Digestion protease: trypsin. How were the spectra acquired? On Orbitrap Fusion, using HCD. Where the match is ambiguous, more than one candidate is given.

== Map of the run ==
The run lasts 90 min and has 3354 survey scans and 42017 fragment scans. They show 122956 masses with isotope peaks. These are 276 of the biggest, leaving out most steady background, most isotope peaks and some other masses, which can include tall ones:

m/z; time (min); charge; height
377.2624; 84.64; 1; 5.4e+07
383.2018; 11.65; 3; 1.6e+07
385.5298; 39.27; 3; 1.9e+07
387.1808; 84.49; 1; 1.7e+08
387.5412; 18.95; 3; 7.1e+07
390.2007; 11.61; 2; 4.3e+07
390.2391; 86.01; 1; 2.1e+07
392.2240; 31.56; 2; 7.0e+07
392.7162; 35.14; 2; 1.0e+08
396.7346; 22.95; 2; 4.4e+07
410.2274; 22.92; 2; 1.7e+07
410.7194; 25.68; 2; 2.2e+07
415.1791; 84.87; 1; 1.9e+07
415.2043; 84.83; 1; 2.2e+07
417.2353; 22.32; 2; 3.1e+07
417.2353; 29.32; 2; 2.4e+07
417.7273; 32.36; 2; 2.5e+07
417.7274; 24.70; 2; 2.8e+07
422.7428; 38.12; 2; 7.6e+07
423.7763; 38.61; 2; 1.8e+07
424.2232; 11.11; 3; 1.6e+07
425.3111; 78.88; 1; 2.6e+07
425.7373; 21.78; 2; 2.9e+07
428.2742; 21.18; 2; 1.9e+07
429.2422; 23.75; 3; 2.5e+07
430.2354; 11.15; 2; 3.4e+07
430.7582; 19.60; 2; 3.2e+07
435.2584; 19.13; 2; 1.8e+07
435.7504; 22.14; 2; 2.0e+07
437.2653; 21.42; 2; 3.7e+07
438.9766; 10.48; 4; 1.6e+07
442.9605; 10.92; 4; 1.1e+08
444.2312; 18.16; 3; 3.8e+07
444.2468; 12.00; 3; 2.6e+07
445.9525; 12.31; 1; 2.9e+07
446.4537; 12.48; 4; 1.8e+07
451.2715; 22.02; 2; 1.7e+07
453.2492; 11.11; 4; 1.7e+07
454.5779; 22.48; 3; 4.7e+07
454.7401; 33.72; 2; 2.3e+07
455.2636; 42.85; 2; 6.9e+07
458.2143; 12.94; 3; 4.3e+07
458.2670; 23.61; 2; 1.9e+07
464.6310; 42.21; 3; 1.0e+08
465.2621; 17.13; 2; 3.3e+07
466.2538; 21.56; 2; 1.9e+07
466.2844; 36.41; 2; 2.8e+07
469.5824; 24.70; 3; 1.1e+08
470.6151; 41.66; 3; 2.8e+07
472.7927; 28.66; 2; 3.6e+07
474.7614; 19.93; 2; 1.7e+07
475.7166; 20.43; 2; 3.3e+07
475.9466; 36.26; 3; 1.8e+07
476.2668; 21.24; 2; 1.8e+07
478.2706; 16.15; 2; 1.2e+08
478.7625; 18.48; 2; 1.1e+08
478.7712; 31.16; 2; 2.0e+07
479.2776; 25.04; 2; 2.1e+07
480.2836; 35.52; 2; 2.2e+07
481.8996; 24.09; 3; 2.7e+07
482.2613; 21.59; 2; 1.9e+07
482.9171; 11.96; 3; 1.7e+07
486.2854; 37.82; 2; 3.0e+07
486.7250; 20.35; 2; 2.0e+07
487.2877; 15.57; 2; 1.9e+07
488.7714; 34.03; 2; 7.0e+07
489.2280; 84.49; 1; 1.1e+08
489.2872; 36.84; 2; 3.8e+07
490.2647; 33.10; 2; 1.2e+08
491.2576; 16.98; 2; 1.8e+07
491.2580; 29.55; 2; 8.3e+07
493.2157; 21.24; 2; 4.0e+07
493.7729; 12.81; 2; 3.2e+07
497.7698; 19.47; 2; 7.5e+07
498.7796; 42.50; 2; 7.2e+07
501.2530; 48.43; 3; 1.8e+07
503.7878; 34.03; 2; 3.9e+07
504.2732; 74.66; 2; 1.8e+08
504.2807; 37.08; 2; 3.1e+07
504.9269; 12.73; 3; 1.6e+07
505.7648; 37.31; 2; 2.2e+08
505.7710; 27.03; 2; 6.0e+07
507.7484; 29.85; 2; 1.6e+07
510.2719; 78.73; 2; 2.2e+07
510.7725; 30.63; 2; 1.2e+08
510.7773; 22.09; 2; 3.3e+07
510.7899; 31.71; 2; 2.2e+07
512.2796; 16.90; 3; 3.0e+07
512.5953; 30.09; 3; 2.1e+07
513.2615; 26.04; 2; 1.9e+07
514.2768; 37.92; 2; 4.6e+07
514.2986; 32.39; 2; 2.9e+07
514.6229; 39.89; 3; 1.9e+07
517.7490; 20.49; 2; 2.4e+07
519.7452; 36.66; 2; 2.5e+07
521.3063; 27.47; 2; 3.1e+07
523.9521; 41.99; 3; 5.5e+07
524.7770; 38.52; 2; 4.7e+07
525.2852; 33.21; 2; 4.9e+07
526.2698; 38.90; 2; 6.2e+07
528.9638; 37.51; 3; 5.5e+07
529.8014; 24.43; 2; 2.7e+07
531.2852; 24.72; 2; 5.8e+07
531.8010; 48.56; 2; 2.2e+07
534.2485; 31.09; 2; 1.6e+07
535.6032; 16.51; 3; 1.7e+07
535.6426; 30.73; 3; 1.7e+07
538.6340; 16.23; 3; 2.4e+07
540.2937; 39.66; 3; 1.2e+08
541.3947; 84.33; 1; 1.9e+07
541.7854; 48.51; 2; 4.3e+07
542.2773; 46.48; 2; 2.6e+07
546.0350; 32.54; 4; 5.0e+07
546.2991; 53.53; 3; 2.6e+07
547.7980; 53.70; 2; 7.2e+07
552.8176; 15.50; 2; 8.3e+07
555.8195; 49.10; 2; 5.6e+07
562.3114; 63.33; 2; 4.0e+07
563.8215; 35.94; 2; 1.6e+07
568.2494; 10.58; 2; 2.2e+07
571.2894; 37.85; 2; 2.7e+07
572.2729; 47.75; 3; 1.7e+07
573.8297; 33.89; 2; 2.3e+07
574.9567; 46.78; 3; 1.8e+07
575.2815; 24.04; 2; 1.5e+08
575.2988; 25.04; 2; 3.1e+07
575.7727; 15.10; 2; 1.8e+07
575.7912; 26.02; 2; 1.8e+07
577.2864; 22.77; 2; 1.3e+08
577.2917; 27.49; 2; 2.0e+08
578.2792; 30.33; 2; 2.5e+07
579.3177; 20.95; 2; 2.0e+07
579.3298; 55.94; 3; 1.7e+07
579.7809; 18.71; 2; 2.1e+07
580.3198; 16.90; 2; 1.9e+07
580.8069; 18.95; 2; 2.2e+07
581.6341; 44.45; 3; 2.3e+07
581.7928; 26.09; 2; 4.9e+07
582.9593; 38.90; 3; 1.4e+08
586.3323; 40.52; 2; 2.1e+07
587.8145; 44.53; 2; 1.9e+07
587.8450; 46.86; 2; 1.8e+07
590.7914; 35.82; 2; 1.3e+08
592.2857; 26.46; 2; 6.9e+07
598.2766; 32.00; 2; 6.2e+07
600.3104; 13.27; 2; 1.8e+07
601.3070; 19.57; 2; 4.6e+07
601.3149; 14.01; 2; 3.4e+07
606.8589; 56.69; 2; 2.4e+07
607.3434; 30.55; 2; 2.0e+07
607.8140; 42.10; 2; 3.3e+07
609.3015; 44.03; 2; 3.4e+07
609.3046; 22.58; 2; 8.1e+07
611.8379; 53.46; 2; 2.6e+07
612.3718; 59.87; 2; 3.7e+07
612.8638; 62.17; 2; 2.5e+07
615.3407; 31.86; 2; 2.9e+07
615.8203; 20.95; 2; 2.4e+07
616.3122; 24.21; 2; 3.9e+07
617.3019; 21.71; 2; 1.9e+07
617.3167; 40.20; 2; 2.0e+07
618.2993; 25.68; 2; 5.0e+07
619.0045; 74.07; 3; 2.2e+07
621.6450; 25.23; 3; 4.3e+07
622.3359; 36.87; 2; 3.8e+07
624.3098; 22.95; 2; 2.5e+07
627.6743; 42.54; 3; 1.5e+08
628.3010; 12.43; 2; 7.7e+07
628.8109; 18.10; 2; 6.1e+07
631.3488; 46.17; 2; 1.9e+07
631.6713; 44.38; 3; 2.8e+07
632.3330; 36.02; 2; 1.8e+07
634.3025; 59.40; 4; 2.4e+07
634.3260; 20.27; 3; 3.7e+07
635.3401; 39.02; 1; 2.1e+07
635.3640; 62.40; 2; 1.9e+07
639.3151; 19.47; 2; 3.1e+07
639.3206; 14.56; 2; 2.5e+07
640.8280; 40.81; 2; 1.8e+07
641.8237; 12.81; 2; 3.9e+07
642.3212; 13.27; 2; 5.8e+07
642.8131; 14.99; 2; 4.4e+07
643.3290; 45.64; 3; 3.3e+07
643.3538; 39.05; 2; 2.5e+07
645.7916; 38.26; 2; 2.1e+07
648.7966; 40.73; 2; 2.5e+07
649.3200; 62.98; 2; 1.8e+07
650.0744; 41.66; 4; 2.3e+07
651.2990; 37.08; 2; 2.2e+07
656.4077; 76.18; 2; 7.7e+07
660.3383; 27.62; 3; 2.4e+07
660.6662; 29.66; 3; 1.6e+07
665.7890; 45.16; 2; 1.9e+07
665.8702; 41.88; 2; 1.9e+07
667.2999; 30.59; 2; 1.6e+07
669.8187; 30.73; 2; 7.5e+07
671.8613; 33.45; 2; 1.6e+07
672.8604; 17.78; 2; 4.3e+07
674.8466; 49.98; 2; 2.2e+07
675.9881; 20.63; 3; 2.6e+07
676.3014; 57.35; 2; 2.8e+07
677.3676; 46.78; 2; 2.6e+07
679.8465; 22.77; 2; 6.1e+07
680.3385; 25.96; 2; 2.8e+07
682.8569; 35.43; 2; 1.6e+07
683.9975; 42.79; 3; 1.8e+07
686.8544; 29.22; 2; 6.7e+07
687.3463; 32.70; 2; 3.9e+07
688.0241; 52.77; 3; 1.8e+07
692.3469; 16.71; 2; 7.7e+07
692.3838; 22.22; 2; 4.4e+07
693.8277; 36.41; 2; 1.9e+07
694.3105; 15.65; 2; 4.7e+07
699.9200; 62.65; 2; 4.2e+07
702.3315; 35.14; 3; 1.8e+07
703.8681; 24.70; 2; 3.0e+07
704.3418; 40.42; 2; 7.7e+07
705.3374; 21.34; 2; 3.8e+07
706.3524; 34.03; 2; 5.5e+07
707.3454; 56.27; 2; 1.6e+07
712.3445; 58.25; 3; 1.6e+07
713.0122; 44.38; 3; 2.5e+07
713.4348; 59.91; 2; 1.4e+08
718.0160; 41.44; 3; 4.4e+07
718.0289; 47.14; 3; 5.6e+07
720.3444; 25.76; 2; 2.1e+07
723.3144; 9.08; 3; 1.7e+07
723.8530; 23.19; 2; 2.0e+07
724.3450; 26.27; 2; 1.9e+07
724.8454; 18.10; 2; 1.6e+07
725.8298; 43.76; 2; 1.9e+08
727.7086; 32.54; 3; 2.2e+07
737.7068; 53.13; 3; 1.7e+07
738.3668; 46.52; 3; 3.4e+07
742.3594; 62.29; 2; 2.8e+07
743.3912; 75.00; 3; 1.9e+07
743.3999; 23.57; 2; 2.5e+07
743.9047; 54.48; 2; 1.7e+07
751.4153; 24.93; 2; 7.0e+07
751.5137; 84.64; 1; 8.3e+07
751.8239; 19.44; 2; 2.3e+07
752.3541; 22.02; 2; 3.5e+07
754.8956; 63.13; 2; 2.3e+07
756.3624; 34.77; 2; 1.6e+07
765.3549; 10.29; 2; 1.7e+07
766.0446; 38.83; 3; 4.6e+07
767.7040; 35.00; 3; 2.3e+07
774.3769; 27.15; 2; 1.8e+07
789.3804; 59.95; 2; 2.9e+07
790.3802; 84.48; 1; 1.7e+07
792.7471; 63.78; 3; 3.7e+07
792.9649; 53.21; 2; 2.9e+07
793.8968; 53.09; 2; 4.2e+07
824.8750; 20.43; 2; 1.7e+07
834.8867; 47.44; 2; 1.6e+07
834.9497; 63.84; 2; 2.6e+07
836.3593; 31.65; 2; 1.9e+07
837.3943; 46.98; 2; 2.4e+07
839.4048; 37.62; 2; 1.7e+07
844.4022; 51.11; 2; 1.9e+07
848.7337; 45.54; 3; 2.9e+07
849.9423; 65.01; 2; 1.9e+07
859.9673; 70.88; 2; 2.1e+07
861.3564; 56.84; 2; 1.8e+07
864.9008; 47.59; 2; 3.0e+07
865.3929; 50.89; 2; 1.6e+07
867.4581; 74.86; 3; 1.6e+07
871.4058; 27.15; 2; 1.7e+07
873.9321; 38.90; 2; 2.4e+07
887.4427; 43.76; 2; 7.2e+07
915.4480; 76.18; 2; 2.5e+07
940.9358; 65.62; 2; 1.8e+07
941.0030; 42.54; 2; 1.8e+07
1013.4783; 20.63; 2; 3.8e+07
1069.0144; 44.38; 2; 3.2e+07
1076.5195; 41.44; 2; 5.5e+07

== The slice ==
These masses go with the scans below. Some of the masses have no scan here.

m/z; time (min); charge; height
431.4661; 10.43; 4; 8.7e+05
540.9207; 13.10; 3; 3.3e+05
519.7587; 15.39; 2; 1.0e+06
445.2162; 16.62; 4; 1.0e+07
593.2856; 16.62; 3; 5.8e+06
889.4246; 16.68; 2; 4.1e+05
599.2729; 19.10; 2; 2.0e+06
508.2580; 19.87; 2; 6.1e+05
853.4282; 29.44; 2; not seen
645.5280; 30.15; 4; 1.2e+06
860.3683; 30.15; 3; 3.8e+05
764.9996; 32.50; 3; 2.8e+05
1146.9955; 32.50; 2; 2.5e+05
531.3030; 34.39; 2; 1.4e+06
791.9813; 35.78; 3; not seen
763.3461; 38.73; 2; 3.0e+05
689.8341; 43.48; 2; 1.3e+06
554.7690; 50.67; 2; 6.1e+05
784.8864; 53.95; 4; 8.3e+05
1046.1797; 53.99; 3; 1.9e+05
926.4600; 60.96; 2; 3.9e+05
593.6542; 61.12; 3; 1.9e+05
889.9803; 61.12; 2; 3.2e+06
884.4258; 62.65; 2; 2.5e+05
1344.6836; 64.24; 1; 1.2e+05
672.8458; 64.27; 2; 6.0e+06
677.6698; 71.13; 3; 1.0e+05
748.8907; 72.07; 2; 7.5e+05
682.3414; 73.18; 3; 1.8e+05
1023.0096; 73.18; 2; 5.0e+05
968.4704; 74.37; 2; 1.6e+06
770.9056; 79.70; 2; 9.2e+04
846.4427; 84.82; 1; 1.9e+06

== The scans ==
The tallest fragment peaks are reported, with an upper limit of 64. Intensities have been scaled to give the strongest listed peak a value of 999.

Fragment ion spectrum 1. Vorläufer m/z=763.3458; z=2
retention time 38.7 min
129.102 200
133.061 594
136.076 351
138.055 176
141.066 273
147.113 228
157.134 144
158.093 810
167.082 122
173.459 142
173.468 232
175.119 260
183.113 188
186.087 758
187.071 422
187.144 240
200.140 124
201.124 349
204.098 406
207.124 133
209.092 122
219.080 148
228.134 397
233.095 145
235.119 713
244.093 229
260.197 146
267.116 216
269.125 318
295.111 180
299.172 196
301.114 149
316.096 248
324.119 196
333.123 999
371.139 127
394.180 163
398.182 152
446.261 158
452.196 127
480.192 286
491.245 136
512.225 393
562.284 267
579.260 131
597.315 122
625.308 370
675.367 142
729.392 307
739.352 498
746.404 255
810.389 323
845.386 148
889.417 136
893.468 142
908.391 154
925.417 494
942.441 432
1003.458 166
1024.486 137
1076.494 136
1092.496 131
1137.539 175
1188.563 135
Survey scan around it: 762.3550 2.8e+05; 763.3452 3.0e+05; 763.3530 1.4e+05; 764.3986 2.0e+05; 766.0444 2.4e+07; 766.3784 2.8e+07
Proposed sequence: EMQDEFALASQEK
Conf.: highly likely
Lower-ranked matches: none
Fragment annotation: {"129.102": "y1-H2O", "147.113": "y1", "233.095": "a2", "371.139": "b3-H2O", "491.245": "y4", "562.284": "y5", "675.367": "y6", "746.404": "y7", "893.468": "y8", "1137.539": "y10"}

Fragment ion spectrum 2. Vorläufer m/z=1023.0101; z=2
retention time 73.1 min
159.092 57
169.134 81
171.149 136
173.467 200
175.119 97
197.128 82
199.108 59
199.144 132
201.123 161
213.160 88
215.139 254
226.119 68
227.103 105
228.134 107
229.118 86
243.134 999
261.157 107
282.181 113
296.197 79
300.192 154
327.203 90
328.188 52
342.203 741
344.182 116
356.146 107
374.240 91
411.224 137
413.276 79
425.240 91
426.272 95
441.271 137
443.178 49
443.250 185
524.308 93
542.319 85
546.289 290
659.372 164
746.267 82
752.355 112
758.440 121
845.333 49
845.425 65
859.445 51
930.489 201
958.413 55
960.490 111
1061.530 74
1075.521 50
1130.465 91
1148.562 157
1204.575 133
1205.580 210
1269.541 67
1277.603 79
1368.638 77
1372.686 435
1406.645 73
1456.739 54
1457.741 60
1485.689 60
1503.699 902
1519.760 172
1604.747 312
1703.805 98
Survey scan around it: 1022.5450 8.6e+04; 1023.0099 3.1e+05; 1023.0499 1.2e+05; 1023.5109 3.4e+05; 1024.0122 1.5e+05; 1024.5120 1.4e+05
Proposed sequence: VE[Methyl]VVTPEESMGDVIGDLNK
Conf.: highly likely
Lower-ranked matches: none
Fragment annotation: {"171.149": "int(VV-CO)", "199.108": "int(TP)", "199.144": "int(VV)", "201.123": "int(VT)", "213.160": "int(VI)", "215.139": "a2", "227.103": "int(PE)", "228.134": "int(LN)", "229.118": "int(DL)", "243.134": "b2", "261.157": "y2", "282.181": "int(VVT-H2O)", "300.192": "int(VVT)", "328.188": "int(DVI)", "342.203": "b3", "356.146": "int(PEE)", "374.240": "y3", "413.276": "a4", "441.271": "b4", "443.178": "int(PEES)", "443.250": "int(E[Methyl]VVT)", "524.308": "b5-H2O", "542.319": "b5", "546.289": "y5", "659.372": "y6", "752.355": "y14 2+", "758.440": "y7", "930.489": "y9", "1061.530": "y10", "1148.562": "y11", "1277.603": "y12", "1368.638": "b13-H2O", "1406.645": "y13", "1485.689": "y14-H2O", "1503.699": "y14", "1604.747": "y15", "1703.805": "y16"}

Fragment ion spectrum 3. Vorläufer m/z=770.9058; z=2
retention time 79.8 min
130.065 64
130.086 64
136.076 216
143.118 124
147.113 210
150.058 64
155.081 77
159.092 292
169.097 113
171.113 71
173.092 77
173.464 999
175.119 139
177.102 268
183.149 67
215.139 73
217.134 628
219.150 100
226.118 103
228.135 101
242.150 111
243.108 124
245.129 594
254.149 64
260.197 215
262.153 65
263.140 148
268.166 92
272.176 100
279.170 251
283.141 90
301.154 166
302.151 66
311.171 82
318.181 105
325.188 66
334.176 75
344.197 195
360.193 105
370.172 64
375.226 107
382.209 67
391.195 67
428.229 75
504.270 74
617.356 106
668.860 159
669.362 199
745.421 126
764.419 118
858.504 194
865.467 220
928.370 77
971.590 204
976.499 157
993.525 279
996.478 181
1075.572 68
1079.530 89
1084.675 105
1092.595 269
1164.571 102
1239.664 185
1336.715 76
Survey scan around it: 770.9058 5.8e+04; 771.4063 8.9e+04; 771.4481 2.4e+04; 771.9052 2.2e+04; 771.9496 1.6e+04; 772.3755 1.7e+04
Proposed sequence: GFPFVQTFLEDIK
Conf.: almost certain
Lower-ranked matches: none
Fragment annotation: {"130.086": "y1-NH3", "147.113": "y1", "177.102": "a2", "260.197": "y2", "302.151": "b3", "344.197": "int(PFV)", "375.226": "y3", "504.270": "y4", "617.356": "y5", "668.860": "y11 2+", "669.362": "y11 2+ iso1", "764.419": "y6", "865.467": "y7", "976.499": "y8-NH3", "993.525": "y8", "1075.572": "y9-NH3", "1092.595": "y9", "1239.664": "y10", "1336.715": "y11"}

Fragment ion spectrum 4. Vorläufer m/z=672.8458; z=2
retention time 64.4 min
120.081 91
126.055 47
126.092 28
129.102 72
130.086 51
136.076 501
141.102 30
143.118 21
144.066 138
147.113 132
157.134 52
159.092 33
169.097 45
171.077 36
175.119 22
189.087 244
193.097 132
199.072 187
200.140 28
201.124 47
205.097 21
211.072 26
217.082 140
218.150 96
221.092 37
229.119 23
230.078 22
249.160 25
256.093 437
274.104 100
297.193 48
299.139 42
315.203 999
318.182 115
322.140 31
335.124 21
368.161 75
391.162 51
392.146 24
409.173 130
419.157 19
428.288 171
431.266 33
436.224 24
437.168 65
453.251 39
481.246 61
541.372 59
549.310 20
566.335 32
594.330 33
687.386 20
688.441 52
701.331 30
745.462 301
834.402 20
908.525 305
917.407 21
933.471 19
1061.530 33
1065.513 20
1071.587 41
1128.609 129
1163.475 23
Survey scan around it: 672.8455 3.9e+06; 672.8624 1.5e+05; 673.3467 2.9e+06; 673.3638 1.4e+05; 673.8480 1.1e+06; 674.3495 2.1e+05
Proposed sequence: DTGYYGFLLPAK
Conf.: almost certain
Lower-ranked matches: none
Fragment annotation: {"120.081": "F immonium", "129.102": "y1-H2O", "130.086": "y1-NH3", "136.076": "Y immonium", "141.102": "int(PA-CO)", "147.113": "y1", "169.097": "int(PA)", "189.087": "a2", "193.097": "int(GY-CO)", "199.072": "b2-H2O", "200.140": "y2-H2O", "201.124": "y2-NH3", "205.097": "int(GF)", "217.082": "b2", "218.150": "y2", "221.092": "int(GY)", "256.093": "b3-H2O", "274.104": "b3", "297.193": "y3-H2O", "315.203": "y3", "318.182": "int(GFL)", "322.140": "int(TGY)", "368.161": "int(YGF)", "409.173": "a4", "419.157": "b4-H2O", "428.288": "y4", "431.266": "int(GFLL)", "437.168": "b4", "481.246": "int(YGFL)", "541.372": "y5", "688.441": "y6", "745.462": "y7", "908.525": "y8", "917.407": "b8", "1071.587": "y9", "1128.609": "y10"}

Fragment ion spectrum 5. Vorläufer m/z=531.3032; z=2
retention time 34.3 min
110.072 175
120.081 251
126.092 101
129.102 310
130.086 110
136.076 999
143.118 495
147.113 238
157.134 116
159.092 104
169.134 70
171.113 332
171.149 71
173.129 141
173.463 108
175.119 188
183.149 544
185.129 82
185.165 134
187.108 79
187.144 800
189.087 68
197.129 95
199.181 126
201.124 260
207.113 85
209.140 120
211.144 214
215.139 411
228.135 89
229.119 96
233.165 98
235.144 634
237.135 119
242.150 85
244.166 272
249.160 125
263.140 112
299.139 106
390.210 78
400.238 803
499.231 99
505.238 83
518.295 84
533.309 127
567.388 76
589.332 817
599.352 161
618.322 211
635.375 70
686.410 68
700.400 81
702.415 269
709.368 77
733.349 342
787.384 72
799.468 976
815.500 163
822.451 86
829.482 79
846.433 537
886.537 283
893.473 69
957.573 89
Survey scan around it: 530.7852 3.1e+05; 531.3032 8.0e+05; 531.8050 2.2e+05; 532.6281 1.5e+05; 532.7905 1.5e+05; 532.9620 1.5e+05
Proposed sequence: YVPIAETIR
Conf.: almost certain
Lower-ranked matches: none
Fragment annotation: {"136.076": "Y immonium", "175.119": "y1", "235.144": "a2", "263.140": "b2", "400.238": "y7 2+", "518.295": "y4", "589.332": "y5", "702.415": "y6", "799.468": "y7"}

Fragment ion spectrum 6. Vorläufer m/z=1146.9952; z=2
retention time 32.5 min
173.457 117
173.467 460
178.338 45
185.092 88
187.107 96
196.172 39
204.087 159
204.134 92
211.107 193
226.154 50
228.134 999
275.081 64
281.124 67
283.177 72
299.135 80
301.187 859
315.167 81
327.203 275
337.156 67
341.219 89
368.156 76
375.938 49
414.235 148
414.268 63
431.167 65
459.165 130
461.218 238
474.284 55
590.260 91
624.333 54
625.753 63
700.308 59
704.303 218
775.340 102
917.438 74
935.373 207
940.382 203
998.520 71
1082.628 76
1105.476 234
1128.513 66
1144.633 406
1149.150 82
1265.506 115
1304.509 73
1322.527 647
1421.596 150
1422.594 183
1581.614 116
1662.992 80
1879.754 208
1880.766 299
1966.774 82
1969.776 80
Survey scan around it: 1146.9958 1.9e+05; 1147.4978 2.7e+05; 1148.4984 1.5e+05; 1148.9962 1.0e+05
Proposed sequence: VQVSPSNC[Carbamidomethyl]VGC[Carbamidomethyl]GLC[Carbamidomethyl]ANEC[Carbamidomethyl]PGK
Conf.: almost certain
Lower-ranked matches: none
Fragment annotation: {"185.092": "int(SP)", "187.107": "y2-NH3", "204.134": "y2", "211.107": "b2-NH3", "228.134": "b2", "275.081": "int(NC[Carbamidomethyl])", "281.124": "int(PSN-H2O)", "283.177": "y3-H2O", "299.135": "int(PSN)", "301.187": "y3", "315.167": "int(QVS)", "327.203": "b3", "414.235": "b4", "431.167": "int(NC[Carbamidomethyl]VG)", "459.165": "int(PSNC[Carbamidomethyl])", "461.218": "y4", "590.260": "y5", "704.303": "y6", "775.340": "y7", "935.373": "y8", "940.382": "y17 2+", "1105.476": "y10", "1265.506": "y11", "1304.509": "y12-H2O", "1322.527": "y12", "1421.596": "y13", "1422.594": "y13 iso1", "1581.614": "y14", "1879.754": "y17", "1880.766": "y17 iso1", "1966.774": "y18"}

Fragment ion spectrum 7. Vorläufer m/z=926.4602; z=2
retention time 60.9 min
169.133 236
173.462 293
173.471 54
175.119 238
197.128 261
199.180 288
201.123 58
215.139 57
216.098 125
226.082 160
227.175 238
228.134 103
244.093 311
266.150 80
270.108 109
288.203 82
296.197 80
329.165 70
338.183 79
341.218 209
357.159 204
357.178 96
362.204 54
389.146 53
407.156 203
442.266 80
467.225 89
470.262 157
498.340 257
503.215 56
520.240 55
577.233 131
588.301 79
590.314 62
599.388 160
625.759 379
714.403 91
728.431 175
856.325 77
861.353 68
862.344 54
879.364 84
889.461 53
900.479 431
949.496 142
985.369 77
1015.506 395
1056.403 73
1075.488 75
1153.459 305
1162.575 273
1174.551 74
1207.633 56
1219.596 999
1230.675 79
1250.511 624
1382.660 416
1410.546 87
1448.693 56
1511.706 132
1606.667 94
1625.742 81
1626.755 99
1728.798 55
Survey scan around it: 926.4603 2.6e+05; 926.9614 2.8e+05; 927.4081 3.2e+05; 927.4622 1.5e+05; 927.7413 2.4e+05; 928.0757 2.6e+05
Proposed sequence: LLNEYGFDGDETPIIR
Conf.: almost certain
Lower-ranked matches: none
Fragment annotation: {"175.119": "y1", "199.180": "a2", "216.098": "int(NE-CO)", "226.082": "int(NE-H2O)", "227.175": "b2", "228.134": "int(LN)", "244.093": "int(NE)", "288.203": "y2", "341.218": "b3", "357.178": "int(LNE)", "389.146": "int(NEY-H2O)", "407.156": "int(NEY)", "442.266": "a4", "470.262": "b4", "498.340": "y4", "520.240": "int(LNEY)", "599.388": "y5", "728.431": "y6", "900.479": "y8", "1015.506": "y9", "1162.575": "y10", "1219.596": "y11", "1382.660": "y12", "1511.706": "y13", "1625.742": "y14", "1626.755": "y14 iso1"}

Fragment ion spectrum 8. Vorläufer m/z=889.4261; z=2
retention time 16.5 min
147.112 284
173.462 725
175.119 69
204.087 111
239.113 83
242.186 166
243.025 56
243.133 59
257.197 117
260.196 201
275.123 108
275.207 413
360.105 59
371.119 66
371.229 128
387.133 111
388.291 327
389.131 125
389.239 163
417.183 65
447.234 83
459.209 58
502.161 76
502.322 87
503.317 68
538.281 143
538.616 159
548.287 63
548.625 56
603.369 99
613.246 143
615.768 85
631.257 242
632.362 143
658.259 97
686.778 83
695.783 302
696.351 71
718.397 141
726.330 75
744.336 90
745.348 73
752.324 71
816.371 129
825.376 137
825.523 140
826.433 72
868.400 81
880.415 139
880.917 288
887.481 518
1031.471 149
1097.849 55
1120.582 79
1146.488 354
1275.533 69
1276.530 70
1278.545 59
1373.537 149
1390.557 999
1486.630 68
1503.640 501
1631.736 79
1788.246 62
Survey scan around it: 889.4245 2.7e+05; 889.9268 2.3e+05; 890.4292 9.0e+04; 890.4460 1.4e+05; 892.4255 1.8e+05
Proposed sequence: C[Carbamidomethyl]PEDRPIYDEDLKK
Conf.: almost certain
Lower-ranked matches: none
Fragment annotation: {"147.112": "y1", "242.186": "int(LK)", "257.197": "y2-H2O", "275.207": "y2", "360.105": "int(DED)", "387.133": "b3", "388.291": "y3", "502.161": "b4", "503.317": "y4", "632.362": "y5", "658.259": "b5", "686.778": "b11-H2O 2+", "695.783": "b11 2+", "752.324": "b12 2+", "816.371": "b13 2+", "868.400": "b7", "880.415": "parent-H2O 2+", "880.917": "parent-NH3 2+", "1120.582": "y9", "1146.488": "b9", "1275.533": "b10", "1276.530": "b10 iso1", "1373.537": "b11-NH3", "1390.557": "b11", "1503.640": "b12", "1631.736": "b13"}

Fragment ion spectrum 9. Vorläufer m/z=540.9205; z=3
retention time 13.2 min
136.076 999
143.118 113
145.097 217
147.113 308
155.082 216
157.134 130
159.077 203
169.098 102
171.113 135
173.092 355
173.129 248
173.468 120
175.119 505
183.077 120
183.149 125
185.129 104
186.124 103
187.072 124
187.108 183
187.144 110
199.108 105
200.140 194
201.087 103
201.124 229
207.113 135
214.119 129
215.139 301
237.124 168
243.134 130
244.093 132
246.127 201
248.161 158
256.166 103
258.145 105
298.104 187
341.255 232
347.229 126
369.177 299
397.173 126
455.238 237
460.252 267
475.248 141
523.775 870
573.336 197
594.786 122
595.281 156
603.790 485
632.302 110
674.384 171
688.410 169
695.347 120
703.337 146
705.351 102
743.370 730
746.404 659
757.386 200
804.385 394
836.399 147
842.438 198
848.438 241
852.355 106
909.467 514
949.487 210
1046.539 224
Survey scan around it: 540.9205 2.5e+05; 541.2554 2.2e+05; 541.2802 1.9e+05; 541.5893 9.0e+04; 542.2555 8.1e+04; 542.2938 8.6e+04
Proposed sequence: EADVC[Carbamidomethyl]PTC[Carbamidomethyl]GTNLKR
Conf.: almost certain
Lower-ranked matches: none
Fragment annotation: {"173.092": "a2", "175.119": "y1", "183.077": "b2-H2O", "200.140": "y3-NH3 2+", "201.087": "b2", "298.104": "b3-H2O", "397.173": "b4-H2O", "475.248": "y8 2+", "523.775": "y9 2+", "594.786": "y10-H2O 2+", "595.281": "y10-NH3 2+", "603.790": "y10 2+", "688.410": "y6", "848.438": "y7", "949.487": "y8", "1046.539": "y9"}

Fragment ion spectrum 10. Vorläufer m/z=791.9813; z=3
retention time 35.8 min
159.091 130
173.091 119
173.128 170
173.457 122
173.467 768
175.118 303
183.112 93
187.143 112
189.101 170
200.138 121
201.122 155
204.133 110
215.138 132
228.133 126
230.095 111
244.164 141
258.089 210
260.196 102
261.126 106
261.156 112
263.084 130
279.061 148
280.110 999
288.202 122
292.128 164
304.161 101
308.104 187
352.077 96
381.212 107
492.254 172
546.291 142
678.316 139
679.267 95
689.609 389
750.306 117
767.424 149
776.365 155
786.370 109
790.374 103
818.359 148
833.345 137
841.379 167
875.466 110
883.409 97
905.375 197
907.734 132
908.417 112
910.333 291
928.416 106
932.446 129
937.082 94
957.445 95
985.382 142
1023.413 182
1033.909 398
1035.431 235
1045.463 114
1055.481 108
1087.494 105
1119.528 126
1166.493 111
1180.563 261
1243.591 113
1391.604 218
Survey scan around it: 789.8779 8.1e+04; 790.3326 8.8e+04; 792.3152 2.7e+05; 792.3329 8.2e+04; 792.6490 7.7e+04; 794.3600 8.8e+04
Proposed sequence: C[Carbamidomethyl]FPC[Carbamidomethyl]GSGGC[Carbamidomethyl]PQMGHYADRYPG
Conf.: almost certain
Lower-ranked matches: none
Fragment annotation: {"173.091": "y2", "280.110": "a2", "308.104": "b2", "492.254": "y4", "678.316": "y6", "689.609": "y19 3+", "833.345": "y15 2+", "841.379": "y7", "905.375": "y17 2+", "985.382": "y18 2+", "1033.909": "y19 2+", "1166.493": "y10", "1391.604": "y12"}

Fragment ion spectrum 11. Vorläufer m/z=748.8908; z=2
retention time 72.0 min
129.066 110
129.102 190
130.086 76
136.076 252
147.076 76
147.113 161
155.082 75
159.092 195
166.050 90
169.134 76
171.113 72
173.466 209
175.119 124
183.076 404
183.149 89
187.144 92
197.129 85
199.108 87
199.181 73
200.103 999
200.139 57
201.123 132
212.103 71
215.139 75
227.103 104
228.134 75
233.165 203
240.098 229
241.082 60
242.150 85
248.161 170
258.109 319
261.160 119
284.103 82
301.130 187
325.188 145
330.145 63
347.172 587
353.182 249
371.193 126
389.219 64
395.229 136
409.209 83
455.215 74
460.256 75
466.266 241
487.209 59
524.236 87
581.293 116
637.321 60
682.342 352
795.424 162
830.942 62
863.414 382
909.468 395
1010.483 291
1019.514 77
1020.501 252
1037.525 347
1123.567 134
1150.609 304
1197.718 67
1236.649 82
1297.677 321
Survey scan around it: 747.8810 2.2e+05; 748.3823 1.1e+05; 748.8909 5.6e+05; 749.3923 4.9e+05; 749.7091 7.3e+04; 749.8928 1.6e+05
Proposed sequence: AQFLQNITDAFTK
Conf.: almost certain
Lower-ranked matches: none
Fragment annotation: {"129.102": "y1-H2O", "130.086": "y1-NH3", "147.113": "y1", "183.076": "b2-NH3", "187.144": "int(IT-CO)", "197.129": "int(IT-H2O)", "200.103": "b2", "200.139": "int(NI-CO)", "215.139": "int(IT)", "228.134": "int(NI)", "233.165": "int(FL-CO)", "242.150": "int(LQ)", "248.161": "y2", "261.160": "int(FL)", "330.145": "b3-NH3", "347.172": "b3", "389.219": "int(QFL)", "395.229": "y3", "460.256": "b4", "466.266": "y4", "581.293": "y5", "682.342": "y6", "795.424": "y7", "909.468": "y8", "1019.514": "y9-H2O", "1020.501": "y9-NH3", "1037.525": "y9", "1150.609": "y10", "1297.677": "y11"}
Further peaks fit a co-eluting peptide: EQIIFPEIDFDK (2+), giving b2 258.109, b3 371.193, y3 409.209, y4 524.236, y5 637.321, y7 863.414, y8 1010.483, y9 1123.567, y10 1236.649

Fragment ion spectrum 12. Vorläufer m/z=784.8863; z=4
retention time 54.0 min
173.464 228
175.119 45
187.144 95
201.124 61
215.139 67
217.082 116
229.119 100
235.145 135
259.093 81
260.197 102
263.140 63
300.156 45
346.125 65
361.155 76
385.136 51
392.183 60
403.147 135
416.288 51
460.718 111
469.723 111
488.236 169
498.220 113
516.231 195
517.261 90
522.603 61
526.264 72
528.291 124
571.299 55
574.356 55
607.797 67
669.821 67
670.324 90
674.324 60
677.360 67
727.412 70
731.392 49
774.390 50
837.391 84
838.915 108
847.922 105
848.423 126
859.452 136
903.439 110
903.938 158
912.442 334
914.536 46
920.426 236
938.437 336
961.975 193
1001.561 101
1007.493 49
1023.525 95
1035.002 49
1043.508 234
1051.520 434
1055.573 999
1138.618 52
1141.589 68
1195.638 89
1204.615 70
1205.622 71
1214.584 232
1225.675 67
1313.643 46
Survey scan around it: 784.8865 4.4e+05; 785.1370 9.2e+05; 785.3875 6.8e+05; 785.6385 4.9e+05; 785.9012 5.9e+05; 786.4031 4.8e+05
Proposed sequence: ADRPSFYTIYVEEPDSAGHSSGPVSAGVIK
Conf.: almost certain
Lower-ranked matches: none
Fragment annotation: {"187.144": "int(TI-CO)", "201.124": "int(VE-CO)", "215.139": "int(TI)", "229.119": "int(VE)", "235.145": "int(YV-CO)", "259.093": "int(EE)", "260.197": "y2", "263.140": "int(YV)", "392.183": "int(YVE)", "416.288": "y4", "460.718": "b8-H2O 2+", "469.723": "b8 2+", "517.261": "b9-H2O 2+", "522.603": "y17 3+", "526.264": "b9 2+", "574.356": "y6", "607.797": "b10 2+", "674.324": "b6", "677.360": "y15 2+", "774.390": "y17-H2O 2+", "837.391": "b7", "838.915": "y18-H2O 2+", "847.922": "y18 2+", "848.423": "y18 2+ iso1", "903.439": "y19-H2O 2+", "903.938": "y19-NH3 2+", "912.442": "y19 2+", "914.536": "y10", "920.426": "b8-H2O", "938.437": "b8", "961.975": "y20 2+", "1001.561": "y11", "1023.525": "a9", "1035.002": "y21-NH3 2+", "1043.508": "y21 2+", "1051.520": "b9", "1138.618": "y12", "1195.638": "y13", "1214.584": "b10", "1313.643": "b11"}

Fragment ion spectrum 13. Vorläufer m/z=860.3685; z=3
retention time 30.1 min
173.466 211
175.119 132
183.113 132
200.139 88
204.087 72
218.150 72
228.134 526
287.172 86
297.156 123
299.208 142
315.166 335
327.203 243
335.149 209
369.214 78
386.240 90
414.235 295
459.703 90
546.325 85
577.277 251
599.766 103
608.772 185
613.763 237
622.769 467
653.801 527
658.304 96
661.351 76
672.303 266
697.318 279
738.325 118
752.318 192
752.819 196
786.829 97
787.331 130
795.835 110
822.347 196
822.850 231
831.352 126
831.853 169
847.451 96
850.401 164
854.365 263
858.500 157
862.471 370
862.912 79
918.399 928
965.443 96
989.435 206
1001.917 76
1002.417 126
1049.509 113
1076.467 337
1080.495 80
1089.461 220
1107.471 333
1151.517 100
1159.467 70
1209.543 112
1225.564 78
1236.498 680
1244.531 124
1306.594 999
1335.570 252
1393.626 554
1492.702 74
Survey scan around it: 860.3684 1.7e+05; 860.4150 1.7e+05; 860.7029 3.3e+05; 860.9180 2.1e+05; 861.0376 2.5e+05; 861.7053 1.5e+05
Proposed sequence: ENGGDRETFTHVC[Carbamidomethyl]SAPEDIEC[Carbamidomethyl]R
Conf.: highly likely
Lower-ranked matches: none
Fragment annotation: {"175.119": "y1", "335.149": "y2", "459.703": "y7 2+", "577.277": "y4", "613.763": "b11-H2O 2+", "622.769": "b11 2+", "672.303": "b12 2+", "752.318": "b13 2+", "752.819": "b13 2+ iso1", "786.829": "b14-H2O 2+", "787.331": "b14-H2O 2+ iso1", "795.835": "b14 2+", "822.347": "b15-H2O 2+", "822.850": "b15-H2O 2+ iso1", "831.352": "b15 2+", "831.853": "b15 2+ iso1", "854.365": "parent-H2O 3+", "918.399": "y7", "989.435": "y8", "1001.917": "b18 2+", "1002.417": "b18 2+ iso1", "1076.467": "y9", "1089.461": "b10-H2O", "1107.471": "b10", "1236.498": "y10", "1244.531": "b11", "1335.570": "y11"}

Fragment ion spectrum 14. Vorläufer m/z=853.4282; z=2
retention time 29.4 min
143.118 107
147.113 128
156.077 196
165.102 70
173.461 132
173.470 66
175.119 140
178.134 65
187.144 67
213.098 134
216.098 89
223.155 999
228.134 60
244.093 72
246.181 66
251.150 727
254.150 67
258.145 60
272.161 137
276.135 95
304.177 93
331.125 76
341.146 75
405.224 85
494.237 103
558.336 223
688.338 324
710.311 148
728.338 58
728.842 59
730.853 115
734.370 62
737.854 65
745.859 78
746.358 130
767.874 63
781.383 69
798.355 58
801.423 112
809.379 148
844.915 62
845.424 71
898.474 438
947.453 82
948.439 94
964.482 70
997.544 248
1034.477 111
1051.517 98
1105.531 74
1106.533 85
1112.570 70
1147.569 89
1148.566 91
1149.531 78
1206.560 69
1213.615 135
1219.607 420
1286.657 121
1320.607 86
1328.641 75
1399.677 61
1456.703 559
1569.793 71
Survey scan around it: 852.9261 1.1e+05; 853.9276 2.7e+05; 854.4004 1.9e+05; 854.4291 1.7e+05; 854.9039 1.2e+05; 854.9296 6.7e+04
Proposed sequence: none found
A peptide near this m/z would explain some peaks: TNDSAPASYLPGGSTNR (2+), giving y1 175.119, b2 216.098, b3 331.125, y7 688.338, y8 801.423, y9 964.482, y10 1051.517, y12 1219.607

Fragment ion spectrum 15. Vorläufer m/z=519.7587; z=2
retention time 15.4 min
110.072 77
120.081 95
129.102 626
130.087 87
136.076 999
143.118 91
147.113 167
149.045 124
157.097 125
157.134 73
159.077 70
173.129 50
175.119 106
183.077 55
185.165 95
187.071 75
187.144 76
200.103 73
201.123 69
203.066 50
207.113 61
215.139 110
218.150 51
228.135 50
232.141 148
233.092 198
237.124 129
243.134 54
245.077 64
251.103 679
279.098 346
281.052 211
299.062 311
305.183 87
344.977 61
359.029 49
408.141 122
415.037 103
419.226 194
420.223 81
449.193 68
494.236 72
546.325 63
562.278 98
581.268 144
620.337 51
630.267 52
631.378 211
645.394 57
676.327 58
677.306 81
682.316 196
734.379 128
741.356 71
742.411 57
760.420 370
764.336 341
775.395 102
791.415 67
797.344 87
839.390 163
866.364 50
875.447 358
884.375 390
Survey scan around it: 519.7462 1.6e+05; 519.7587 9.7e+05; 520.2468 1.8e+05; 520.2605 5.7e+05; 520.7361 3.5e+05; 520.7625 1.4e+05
Proposed sequence: YDELVNSAK
Conf.: almost certain
Lower-ranked matches: none
Fragment annotation: {"129.102": "y1-H2O", "130.087": "y1-NH3", "136.076": "Y immonium", "147.113": "y1", "201.123": "y2-NH3", "218.150": "y2", "251.103": "a2", "279.098": "b2", "305.183": "y3", "408.141": "b3", "419.226": "y4", "631.378": "y6", "742.411": "y7-H2O", "760.420": "y7", "875.447": "y8"}

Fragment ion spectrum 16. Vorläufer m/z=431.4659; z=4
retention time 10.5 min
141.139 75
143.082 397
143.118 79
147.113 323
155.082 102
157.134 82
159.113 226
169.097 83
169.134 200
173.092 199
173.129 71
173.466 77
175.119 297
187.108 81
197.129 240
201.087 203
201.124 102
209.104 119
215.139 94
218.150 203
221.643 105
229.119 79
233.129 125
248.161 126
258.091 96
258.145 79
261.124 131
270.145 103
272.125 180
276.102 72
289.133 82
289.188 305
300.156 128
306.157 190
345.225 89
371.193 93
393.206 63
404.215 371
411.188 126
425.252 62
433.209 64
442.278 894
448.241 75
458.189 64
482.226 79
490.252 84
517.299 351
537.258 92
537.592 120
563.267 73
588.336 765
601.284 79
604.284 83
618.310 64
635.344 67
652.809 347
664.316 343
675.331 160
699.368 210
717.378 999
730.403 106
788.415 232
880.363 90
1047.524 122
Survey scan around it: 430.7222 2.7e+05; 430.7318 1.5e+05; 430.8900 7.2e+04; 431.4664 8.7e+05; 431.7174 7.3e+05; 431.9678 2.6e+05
Proposed sequence: LPAHPC[Carbamidomethyl]STEC[Carbamidomethyl]KPAVR
Conf.: almost certain
Lower-ranked matches: none
Fragment annotation: {"175.119": "y1", "221.643": "y4 2+", "345.225": "y3", "425.252": "y4-NH3", "442.278": "y4", "537.258": "y14 3+", "537.592": "y14 3+ iso1", "604.284": "y10 2+", "652.809": "y11 2+", "730.403": "y6", "1047.524": "y9"}

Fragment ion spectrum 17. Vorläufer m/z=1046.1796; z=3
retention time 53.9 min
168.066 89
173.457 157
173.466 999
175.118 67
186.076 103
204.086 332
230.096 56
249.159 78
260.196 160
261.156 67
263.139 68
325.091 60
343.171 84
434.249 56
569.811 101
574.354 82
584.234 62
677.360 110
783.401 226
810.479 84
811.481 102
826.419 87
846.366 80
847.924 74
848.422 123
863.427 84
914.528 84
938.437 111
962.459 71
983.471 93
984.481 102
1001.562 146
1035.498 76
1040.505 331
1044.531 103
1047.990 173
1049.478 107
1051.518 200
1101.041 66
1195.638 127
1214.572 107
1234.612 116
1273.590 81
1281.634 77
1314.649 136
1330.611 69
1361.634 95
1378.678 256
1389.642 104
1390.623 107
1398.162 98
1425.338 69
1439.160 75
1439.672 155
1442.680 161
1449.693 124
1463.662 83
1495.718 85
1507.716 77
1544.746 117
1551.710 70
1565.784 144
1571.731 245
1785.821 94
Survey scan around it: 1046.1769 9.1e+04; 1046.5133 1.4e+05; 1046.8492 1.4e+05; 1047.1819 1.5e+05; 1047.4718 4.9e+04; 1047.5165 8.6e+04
Same neutral mass as scan 12, in a different charge state and at about the same time. Recurring here: scan 12's b10, y2, y6, y10, y11, y13, y15 2+ and y18 2+.
Proposed sequence: ADRPSFYTIYVEEPDSAGHSSGPVSAGVIK
Conf.: almost certain
Lower-ranked matches: none
Fragment annotation: {"260.196": "y2", "343.171": "b3", "569.811": "y12 2+", "574.354": "y6", "677.360": "y15 2+", "783.401": "y17 2+", "810.479": "y9-NH3", "847.924": "y18 2+", "848.422": "y18 2+ iso1", "914.528": "y10", "938.437": "b8", "1001.562": "y11", "1040.505": "parent-NH3 3+", "1051.518": "b9", "1195.638": "y13", "1214.572": "b10", "1273.590": "b24-NH3 2+", "1389.642": "b27 2+", "1439.160": "b28 2+", "1439.672": "b28 2+ iso1", "1442.680": "b12", "1495.718": "b29 2+", "1565.784": "y17", "1571.731": "b13"}

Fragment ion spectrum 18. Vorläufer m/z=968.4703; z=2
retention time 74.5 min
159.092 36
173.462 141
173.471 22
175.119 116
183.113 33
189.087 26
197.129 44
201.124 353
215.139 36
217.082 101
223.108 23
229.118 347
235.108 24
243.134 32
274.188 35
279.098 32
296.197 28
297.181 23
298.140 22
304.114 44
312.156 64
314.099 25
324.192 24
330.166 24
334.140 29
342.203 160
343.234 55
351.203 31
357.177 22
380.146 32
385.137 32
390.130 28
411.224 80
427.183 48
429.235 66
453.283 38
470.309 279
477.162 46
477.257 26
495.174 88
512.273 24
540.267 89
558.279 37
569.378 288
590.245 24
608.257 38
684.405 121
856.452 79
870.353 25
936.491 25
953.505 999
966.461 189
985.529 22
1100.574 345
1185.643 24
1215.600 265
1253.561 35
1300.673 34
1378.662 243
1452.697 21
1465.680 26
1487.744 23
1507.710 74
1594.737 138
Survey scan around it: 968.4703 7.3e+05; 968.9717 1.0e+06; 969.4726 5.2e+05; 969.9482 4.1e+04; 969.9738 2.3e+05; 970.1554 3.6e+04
Proposed sequence: DLLSEYDFPGDDVPVVR
Conf.: almost certain
Lower-ranked matches: none
Fragment annotation: {"175.119": "y1", "197.129": "int(VP)", "201.124": "a2", "217.082": "int(SE)", "229.118": "b2", "274.188": "y2", "279.098": "int(YD)", "296.197": "int(VPV)", "312.156": "int(DVP)", "324.192": "b3-H2O", "330.166": "int(LSE)", "342.203": "b3", "380.146": "int(SEY)", "385.137": "int(PGDD)", "411.224": "b4-H2O", "427.183": "int(DDVP)", "429.235": "b4", "453.283": "y4-NH3", "470.309": "y4", "477.257": "y9 2+", "495.174": "int(SEYD)", "540.267": "b5-H2O", "558.279": "b5", "569.378": "y5", "684.405": "y6", "856.452": "y8", "953.505": "y9", "1100.574": "y10", "1215.600": "y11", "1378.662": "y12", "1507.710": "y13", "1594.737": "y14"}
Further peaks fit a co-eluting peptide: TSDFWDSLQEASNLPVK (2+), giving b2 189.087, b3 304.114, y3 343.234, y9 985.529, y11 1185.643, y12 1300.673

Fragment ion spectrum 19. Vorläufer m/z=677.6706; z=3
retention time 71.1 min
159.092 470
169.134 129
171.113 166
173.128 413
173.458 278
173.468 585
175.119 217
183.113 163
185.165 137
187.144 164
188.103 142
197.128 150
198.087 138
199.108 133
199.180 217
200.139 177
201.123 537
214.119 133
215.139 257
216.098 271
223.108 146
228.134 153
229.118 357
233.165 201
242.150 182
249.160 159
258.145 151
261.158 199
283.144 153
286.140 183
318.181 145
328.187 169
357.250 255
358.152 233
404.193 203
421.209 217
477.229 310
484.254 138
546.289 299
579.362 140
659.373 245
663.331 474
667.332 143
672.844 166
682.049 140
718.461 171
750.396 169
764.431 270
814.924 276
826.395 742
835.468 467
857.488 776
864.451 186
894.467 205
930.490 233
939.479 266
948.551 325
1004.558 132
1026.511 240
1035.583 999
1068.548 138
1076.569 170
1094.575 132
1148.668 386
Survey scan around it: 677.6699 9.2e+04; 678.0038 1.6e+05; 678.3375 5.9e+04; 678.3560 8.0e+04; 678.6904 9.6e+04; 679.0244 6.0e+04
Relative to scan 2, this peptide measures about 14.02 Da lighter. Recurring here: that scan's y2, y5, y6 and y9. Shifted by that mass: that scan's b2 to 229.118, b3 to 328.187.
Proposed sequence: VEVVTPEESMGDVIGDLNK
Conf.: highly likely
Lower-ranked matches: none
Fragment annotation: {"201.123": "a2", "229.118": "b2", "261.158": "y2", "328.187": "b3", "546.289": "y5", "659.373": "y6", "930.490": "y9"}

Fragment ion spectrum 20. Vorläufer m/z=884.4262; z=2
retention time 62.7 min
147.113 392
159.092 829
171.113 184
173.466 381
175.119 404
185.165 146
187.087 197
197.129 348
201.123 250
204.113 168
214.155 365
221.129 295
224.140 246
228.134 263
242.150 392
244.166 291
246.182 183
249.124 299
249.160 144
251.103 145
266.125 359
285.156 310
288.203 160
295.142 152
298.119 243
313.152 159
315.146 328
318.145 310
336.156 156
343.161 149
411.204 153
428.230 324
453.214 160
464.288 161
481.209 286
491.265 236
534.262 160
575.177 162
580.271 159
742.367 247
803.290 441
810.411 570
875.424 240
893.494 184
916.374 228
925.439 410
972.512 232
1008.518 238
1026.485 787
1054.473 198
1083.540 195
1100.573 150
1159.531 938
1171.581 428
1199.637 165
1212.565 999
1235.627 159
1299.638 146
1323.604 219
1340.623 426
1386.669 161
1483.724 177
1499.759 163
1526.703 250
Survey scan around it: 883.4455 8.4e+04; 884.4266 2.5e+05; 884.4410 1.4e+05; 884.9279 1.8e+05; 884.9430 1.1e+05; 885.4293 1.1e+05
Proposed sequence: QLWQWTDGSTNLYR
Conf.: almost certain
Lower-ranked matches: none
Fragment annotation: {"159.092": "W immonium", "175.119": "y1", "214.155": "a2", "224.140": "b2-H2O", "242.150": "b2", "411.204": "b3-NH3", "428.230": "b3", "742.367": "b5", "810.411": "y7", "875.424": "parent-H2O 2+", "925.439": "y8", "1026.485": "y9", "1212.565": "y10", "1323.604": "y11-NH3", "1340.623": "y11", "1526.703": "y12"}
Further peaks fit a co-eluting peptide: LGNPSQYDAFAINMVK (2+), giving y1 147.113, b2 171.113, y2 246.182, b3 285.156, y4 491.265, y8 893.494, y9 1008.518, y10 1171.581, y11 1299.638, y12 1386.669, y13 1483.724

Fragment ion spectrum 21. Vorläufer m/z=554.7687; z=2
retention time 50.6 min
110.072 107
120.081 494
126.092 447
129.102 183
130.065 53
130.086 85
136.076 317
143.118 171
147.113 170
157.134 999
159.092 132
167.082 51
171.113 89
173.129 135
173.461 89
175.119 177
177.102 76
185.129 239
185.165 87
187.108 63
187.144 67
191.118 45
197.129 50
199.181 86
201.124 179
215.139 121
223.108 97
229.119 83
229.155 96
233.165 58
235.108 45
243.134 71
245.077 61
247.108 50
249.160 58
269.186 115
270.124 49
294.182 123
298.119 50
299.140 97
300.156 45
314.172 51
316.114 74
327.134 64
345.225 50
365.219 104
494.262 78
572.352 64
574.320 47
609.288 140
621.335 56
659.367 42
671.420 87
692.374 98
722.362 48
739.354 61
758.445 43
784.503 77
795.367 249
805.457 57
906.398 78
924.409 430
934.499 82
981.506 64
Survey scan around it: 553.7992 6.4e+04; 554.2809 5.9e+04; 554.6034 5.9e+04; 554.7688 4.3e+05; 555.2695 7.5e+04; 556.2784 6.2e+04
Proposed sequence: AIEWDEAFK
Conf.: almost certain
Lower-ranked matches: none
Fragment annotation: {"120.081": "F immonium", "129.102": "y1-H2O", "130.086": "y1-NH3", "147.113": "y1", "157.134": "a2", "159.092": "W immonium", "185.129": "b2", "215.139": "int(IE-CO)", "243.134": "int(IE)", "245.077": "int(DE)", "294.182": "y2", "314.172": "b3", "316.114": "int(DEA)", "365.219": "y3", "494.262": "y4", "609.288": "y5", "795.367": "y6", "906.398": "y7-H2O", "924.409": "y7"}

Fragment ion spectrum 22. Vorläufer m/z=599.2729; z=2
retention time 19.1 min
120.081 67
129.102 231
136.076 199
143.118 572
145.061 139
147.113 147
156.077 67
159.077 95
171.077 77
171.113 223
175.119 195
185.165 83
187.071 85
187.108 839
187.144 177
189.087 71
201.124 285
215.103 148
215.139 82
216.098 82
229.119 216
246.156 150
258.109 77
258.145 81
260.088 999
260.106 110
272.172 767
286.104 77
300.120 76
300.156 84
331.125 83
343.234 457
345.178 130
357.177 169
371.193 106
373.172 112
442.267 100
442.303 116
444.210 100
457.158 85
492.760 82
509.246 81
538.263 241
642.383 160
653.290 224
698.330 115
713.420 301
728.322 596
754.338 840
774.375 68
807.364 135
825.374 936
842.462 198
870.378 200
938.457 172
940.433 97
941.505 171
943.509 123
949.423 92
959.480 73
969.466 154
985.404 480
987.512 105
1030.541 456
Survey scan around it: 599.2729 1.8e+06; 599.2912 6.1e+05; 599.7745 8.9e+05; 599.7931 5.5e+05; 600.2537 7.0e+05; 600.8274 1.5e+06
Proposed sequence: SGDLATDYEAR
Conf.: almost certain
Lower-ranked matches: none
Fragment annotation: {"136.076": "Y immonium", "145.061": "b2", "175.119": "y1", "246.156": "y2", "260.088": "b3", "300.156": "int(DLA)", "345.178": "a4", "357.177": "int(GDLA)", "373.172": "b4", "444.210": "b5", "538.263": "y4", "653.290": "y5", "754.338": "y6", "807.364": "y7-H2O", "825.374": "y7", "938.457": "y8"}

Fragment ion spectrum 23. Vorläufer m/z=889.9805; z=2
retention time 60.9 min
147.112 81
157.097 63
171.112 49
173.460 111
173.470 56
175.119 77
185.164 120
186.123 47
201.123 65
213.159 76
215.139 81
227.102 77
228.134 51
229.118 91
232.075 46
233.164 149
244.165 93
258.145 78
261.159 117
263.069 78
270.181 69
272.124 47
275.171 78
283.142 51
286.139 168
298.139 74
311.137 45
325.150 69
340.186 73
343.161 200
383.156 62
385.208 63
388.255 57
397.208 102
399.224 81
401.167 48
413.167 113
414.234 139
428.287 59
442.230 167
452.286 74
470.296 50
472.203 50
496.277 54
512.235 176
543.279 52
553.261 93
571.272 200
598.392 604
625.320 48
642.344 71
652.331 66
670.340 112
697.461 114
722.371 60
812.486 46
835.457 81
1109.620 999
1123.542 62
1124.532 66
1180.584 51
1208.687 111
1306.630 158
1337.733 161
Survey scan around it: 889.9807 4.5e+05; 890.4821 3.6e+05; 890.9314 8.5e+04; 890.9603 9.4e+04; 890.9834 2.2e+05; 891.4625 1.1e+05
Proposed sequence: GDLGVEVPAEDVPLIQK
Conf.: almost certain
Lower-ranked matches: none
Fragment annotation: {"147.112": "y1", "157.097": "int(GV)", "171.112": "int(LG)", "201.123": "int(DL-CO)", "229.118": "int(DL)", "258.145": "a3", "270.181": "int(LGV)", "275.171": "y2", "286.139": "b3", "298.139": "int(PAE)", "325.150": "b4-H2O", "343.161": "b4", "385.208": "int(DLGV)", "388.255": "y3", "397.208": "int(EVPA)", "399.224": "int(LGVE)", "413.167": "int(PAED)", "414.234": "a5", "442.230": "b5", "452.286": "int(PLIQ)", "512.235": "int(PAEDV)", "543.279": "a6", "553.261": "b6-H2O", "571.272": "b6", "598.392": "y5", "642.344": "a7", "652.331": "b7-H2O", "670.340": "b7", "697.461": "y6", "812.486": "y7", "1109.620": "y10", "1208.687": "y11", "1337.733": "y12"}

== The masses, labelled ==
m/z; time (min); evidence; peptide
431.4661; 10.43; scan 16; LPAHPC[Carbamidomethyl]STEC[Carbamidomethyl]KPAVR
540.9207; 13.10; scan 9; EADVC[Carbamidomethyl]PTC[Carbamidomethyl]GTNLKR
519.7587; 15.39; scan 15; YDELVNSAK
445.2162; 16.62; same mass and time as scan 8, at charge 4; C[Carbamidomethyl]PEDRPIYDEDLKK
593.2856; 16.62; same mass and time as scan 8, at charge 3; C[Carbamidomethyl]PEDRPIYDEDLKK
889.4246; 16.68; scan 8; C[Carbamidomethyl]PEDRPIYDEDLKK
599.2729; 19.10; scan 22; SGDLATDYEAR
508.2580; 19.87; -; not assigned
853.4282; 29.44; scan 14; not assigned
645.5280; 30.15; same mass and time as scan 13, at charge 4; ENGGDRETFTHVC[Carbamidomethyl]SAPEDIEC[Carbamidomethyl]R
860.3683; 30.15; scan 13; ENGGDRETFTHVC[Carbamidomethyl]SAPEDIEC[Carbamidomethyl]R
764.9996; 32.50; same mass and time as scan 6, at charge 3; VQVSPSNC[Carbamidomethyl]VGC[Carbamidomethyl]GLC[Carbamidomethyl]ANEC[Carbamidomethyl]PGK
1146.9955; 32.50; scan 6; VQVSPSNC[Carbamidomethyl]VGC[Carbamidomethyl]GLC[Carbamidomethyl]ANEC[Carbamidomethyl]PGK
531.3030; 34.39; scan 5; YVPIAETIR
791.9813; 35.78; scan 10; C[Carbamidomethyl]FPC[Carbamidomethyl]GSGGC[Carbamidomethyl]PQMGHYADRYPG
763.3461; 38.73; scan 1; EMQDEFALASQEK
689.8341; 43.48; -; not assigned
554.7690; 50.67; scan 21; AIEWDEAFK
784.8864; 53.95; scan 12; ADRPSFYTIYVEEPDSAGHSSGPVSAGVIK
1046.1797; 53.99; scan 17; ADRPSFYTIYVEEPDSAGHSSGPVSAGVIK
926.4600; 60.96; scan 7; LLNEYGFDGDETPIIR
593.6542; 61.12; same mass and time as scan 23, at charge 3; GDLGVEVPAEDVPLIQK
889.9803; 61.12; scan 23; GDLGVEVPAEDVPLIQK
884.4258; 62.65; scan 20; QLWQWTDGSTNLYR
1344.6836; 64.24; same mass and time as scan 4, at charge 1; DTGYYGFLLPAK
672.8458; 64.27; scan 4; DTGYYGFLLPAK
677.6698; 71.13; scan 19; VEVVTPEESMGDVIGDLNK
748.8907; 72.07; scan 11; AQFLQNITDAFTK
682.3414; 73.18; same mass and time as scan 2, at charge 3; VE[Methyl]VVTPEESMGDVIGDLNK
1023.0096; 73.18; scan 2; VE[Methyl]VVTPEESMGDVIGDLNK
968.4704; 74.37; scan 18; DLLSEYDFPGDDVPVVR
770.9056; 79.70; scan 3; GFPFVQTFLEDIK
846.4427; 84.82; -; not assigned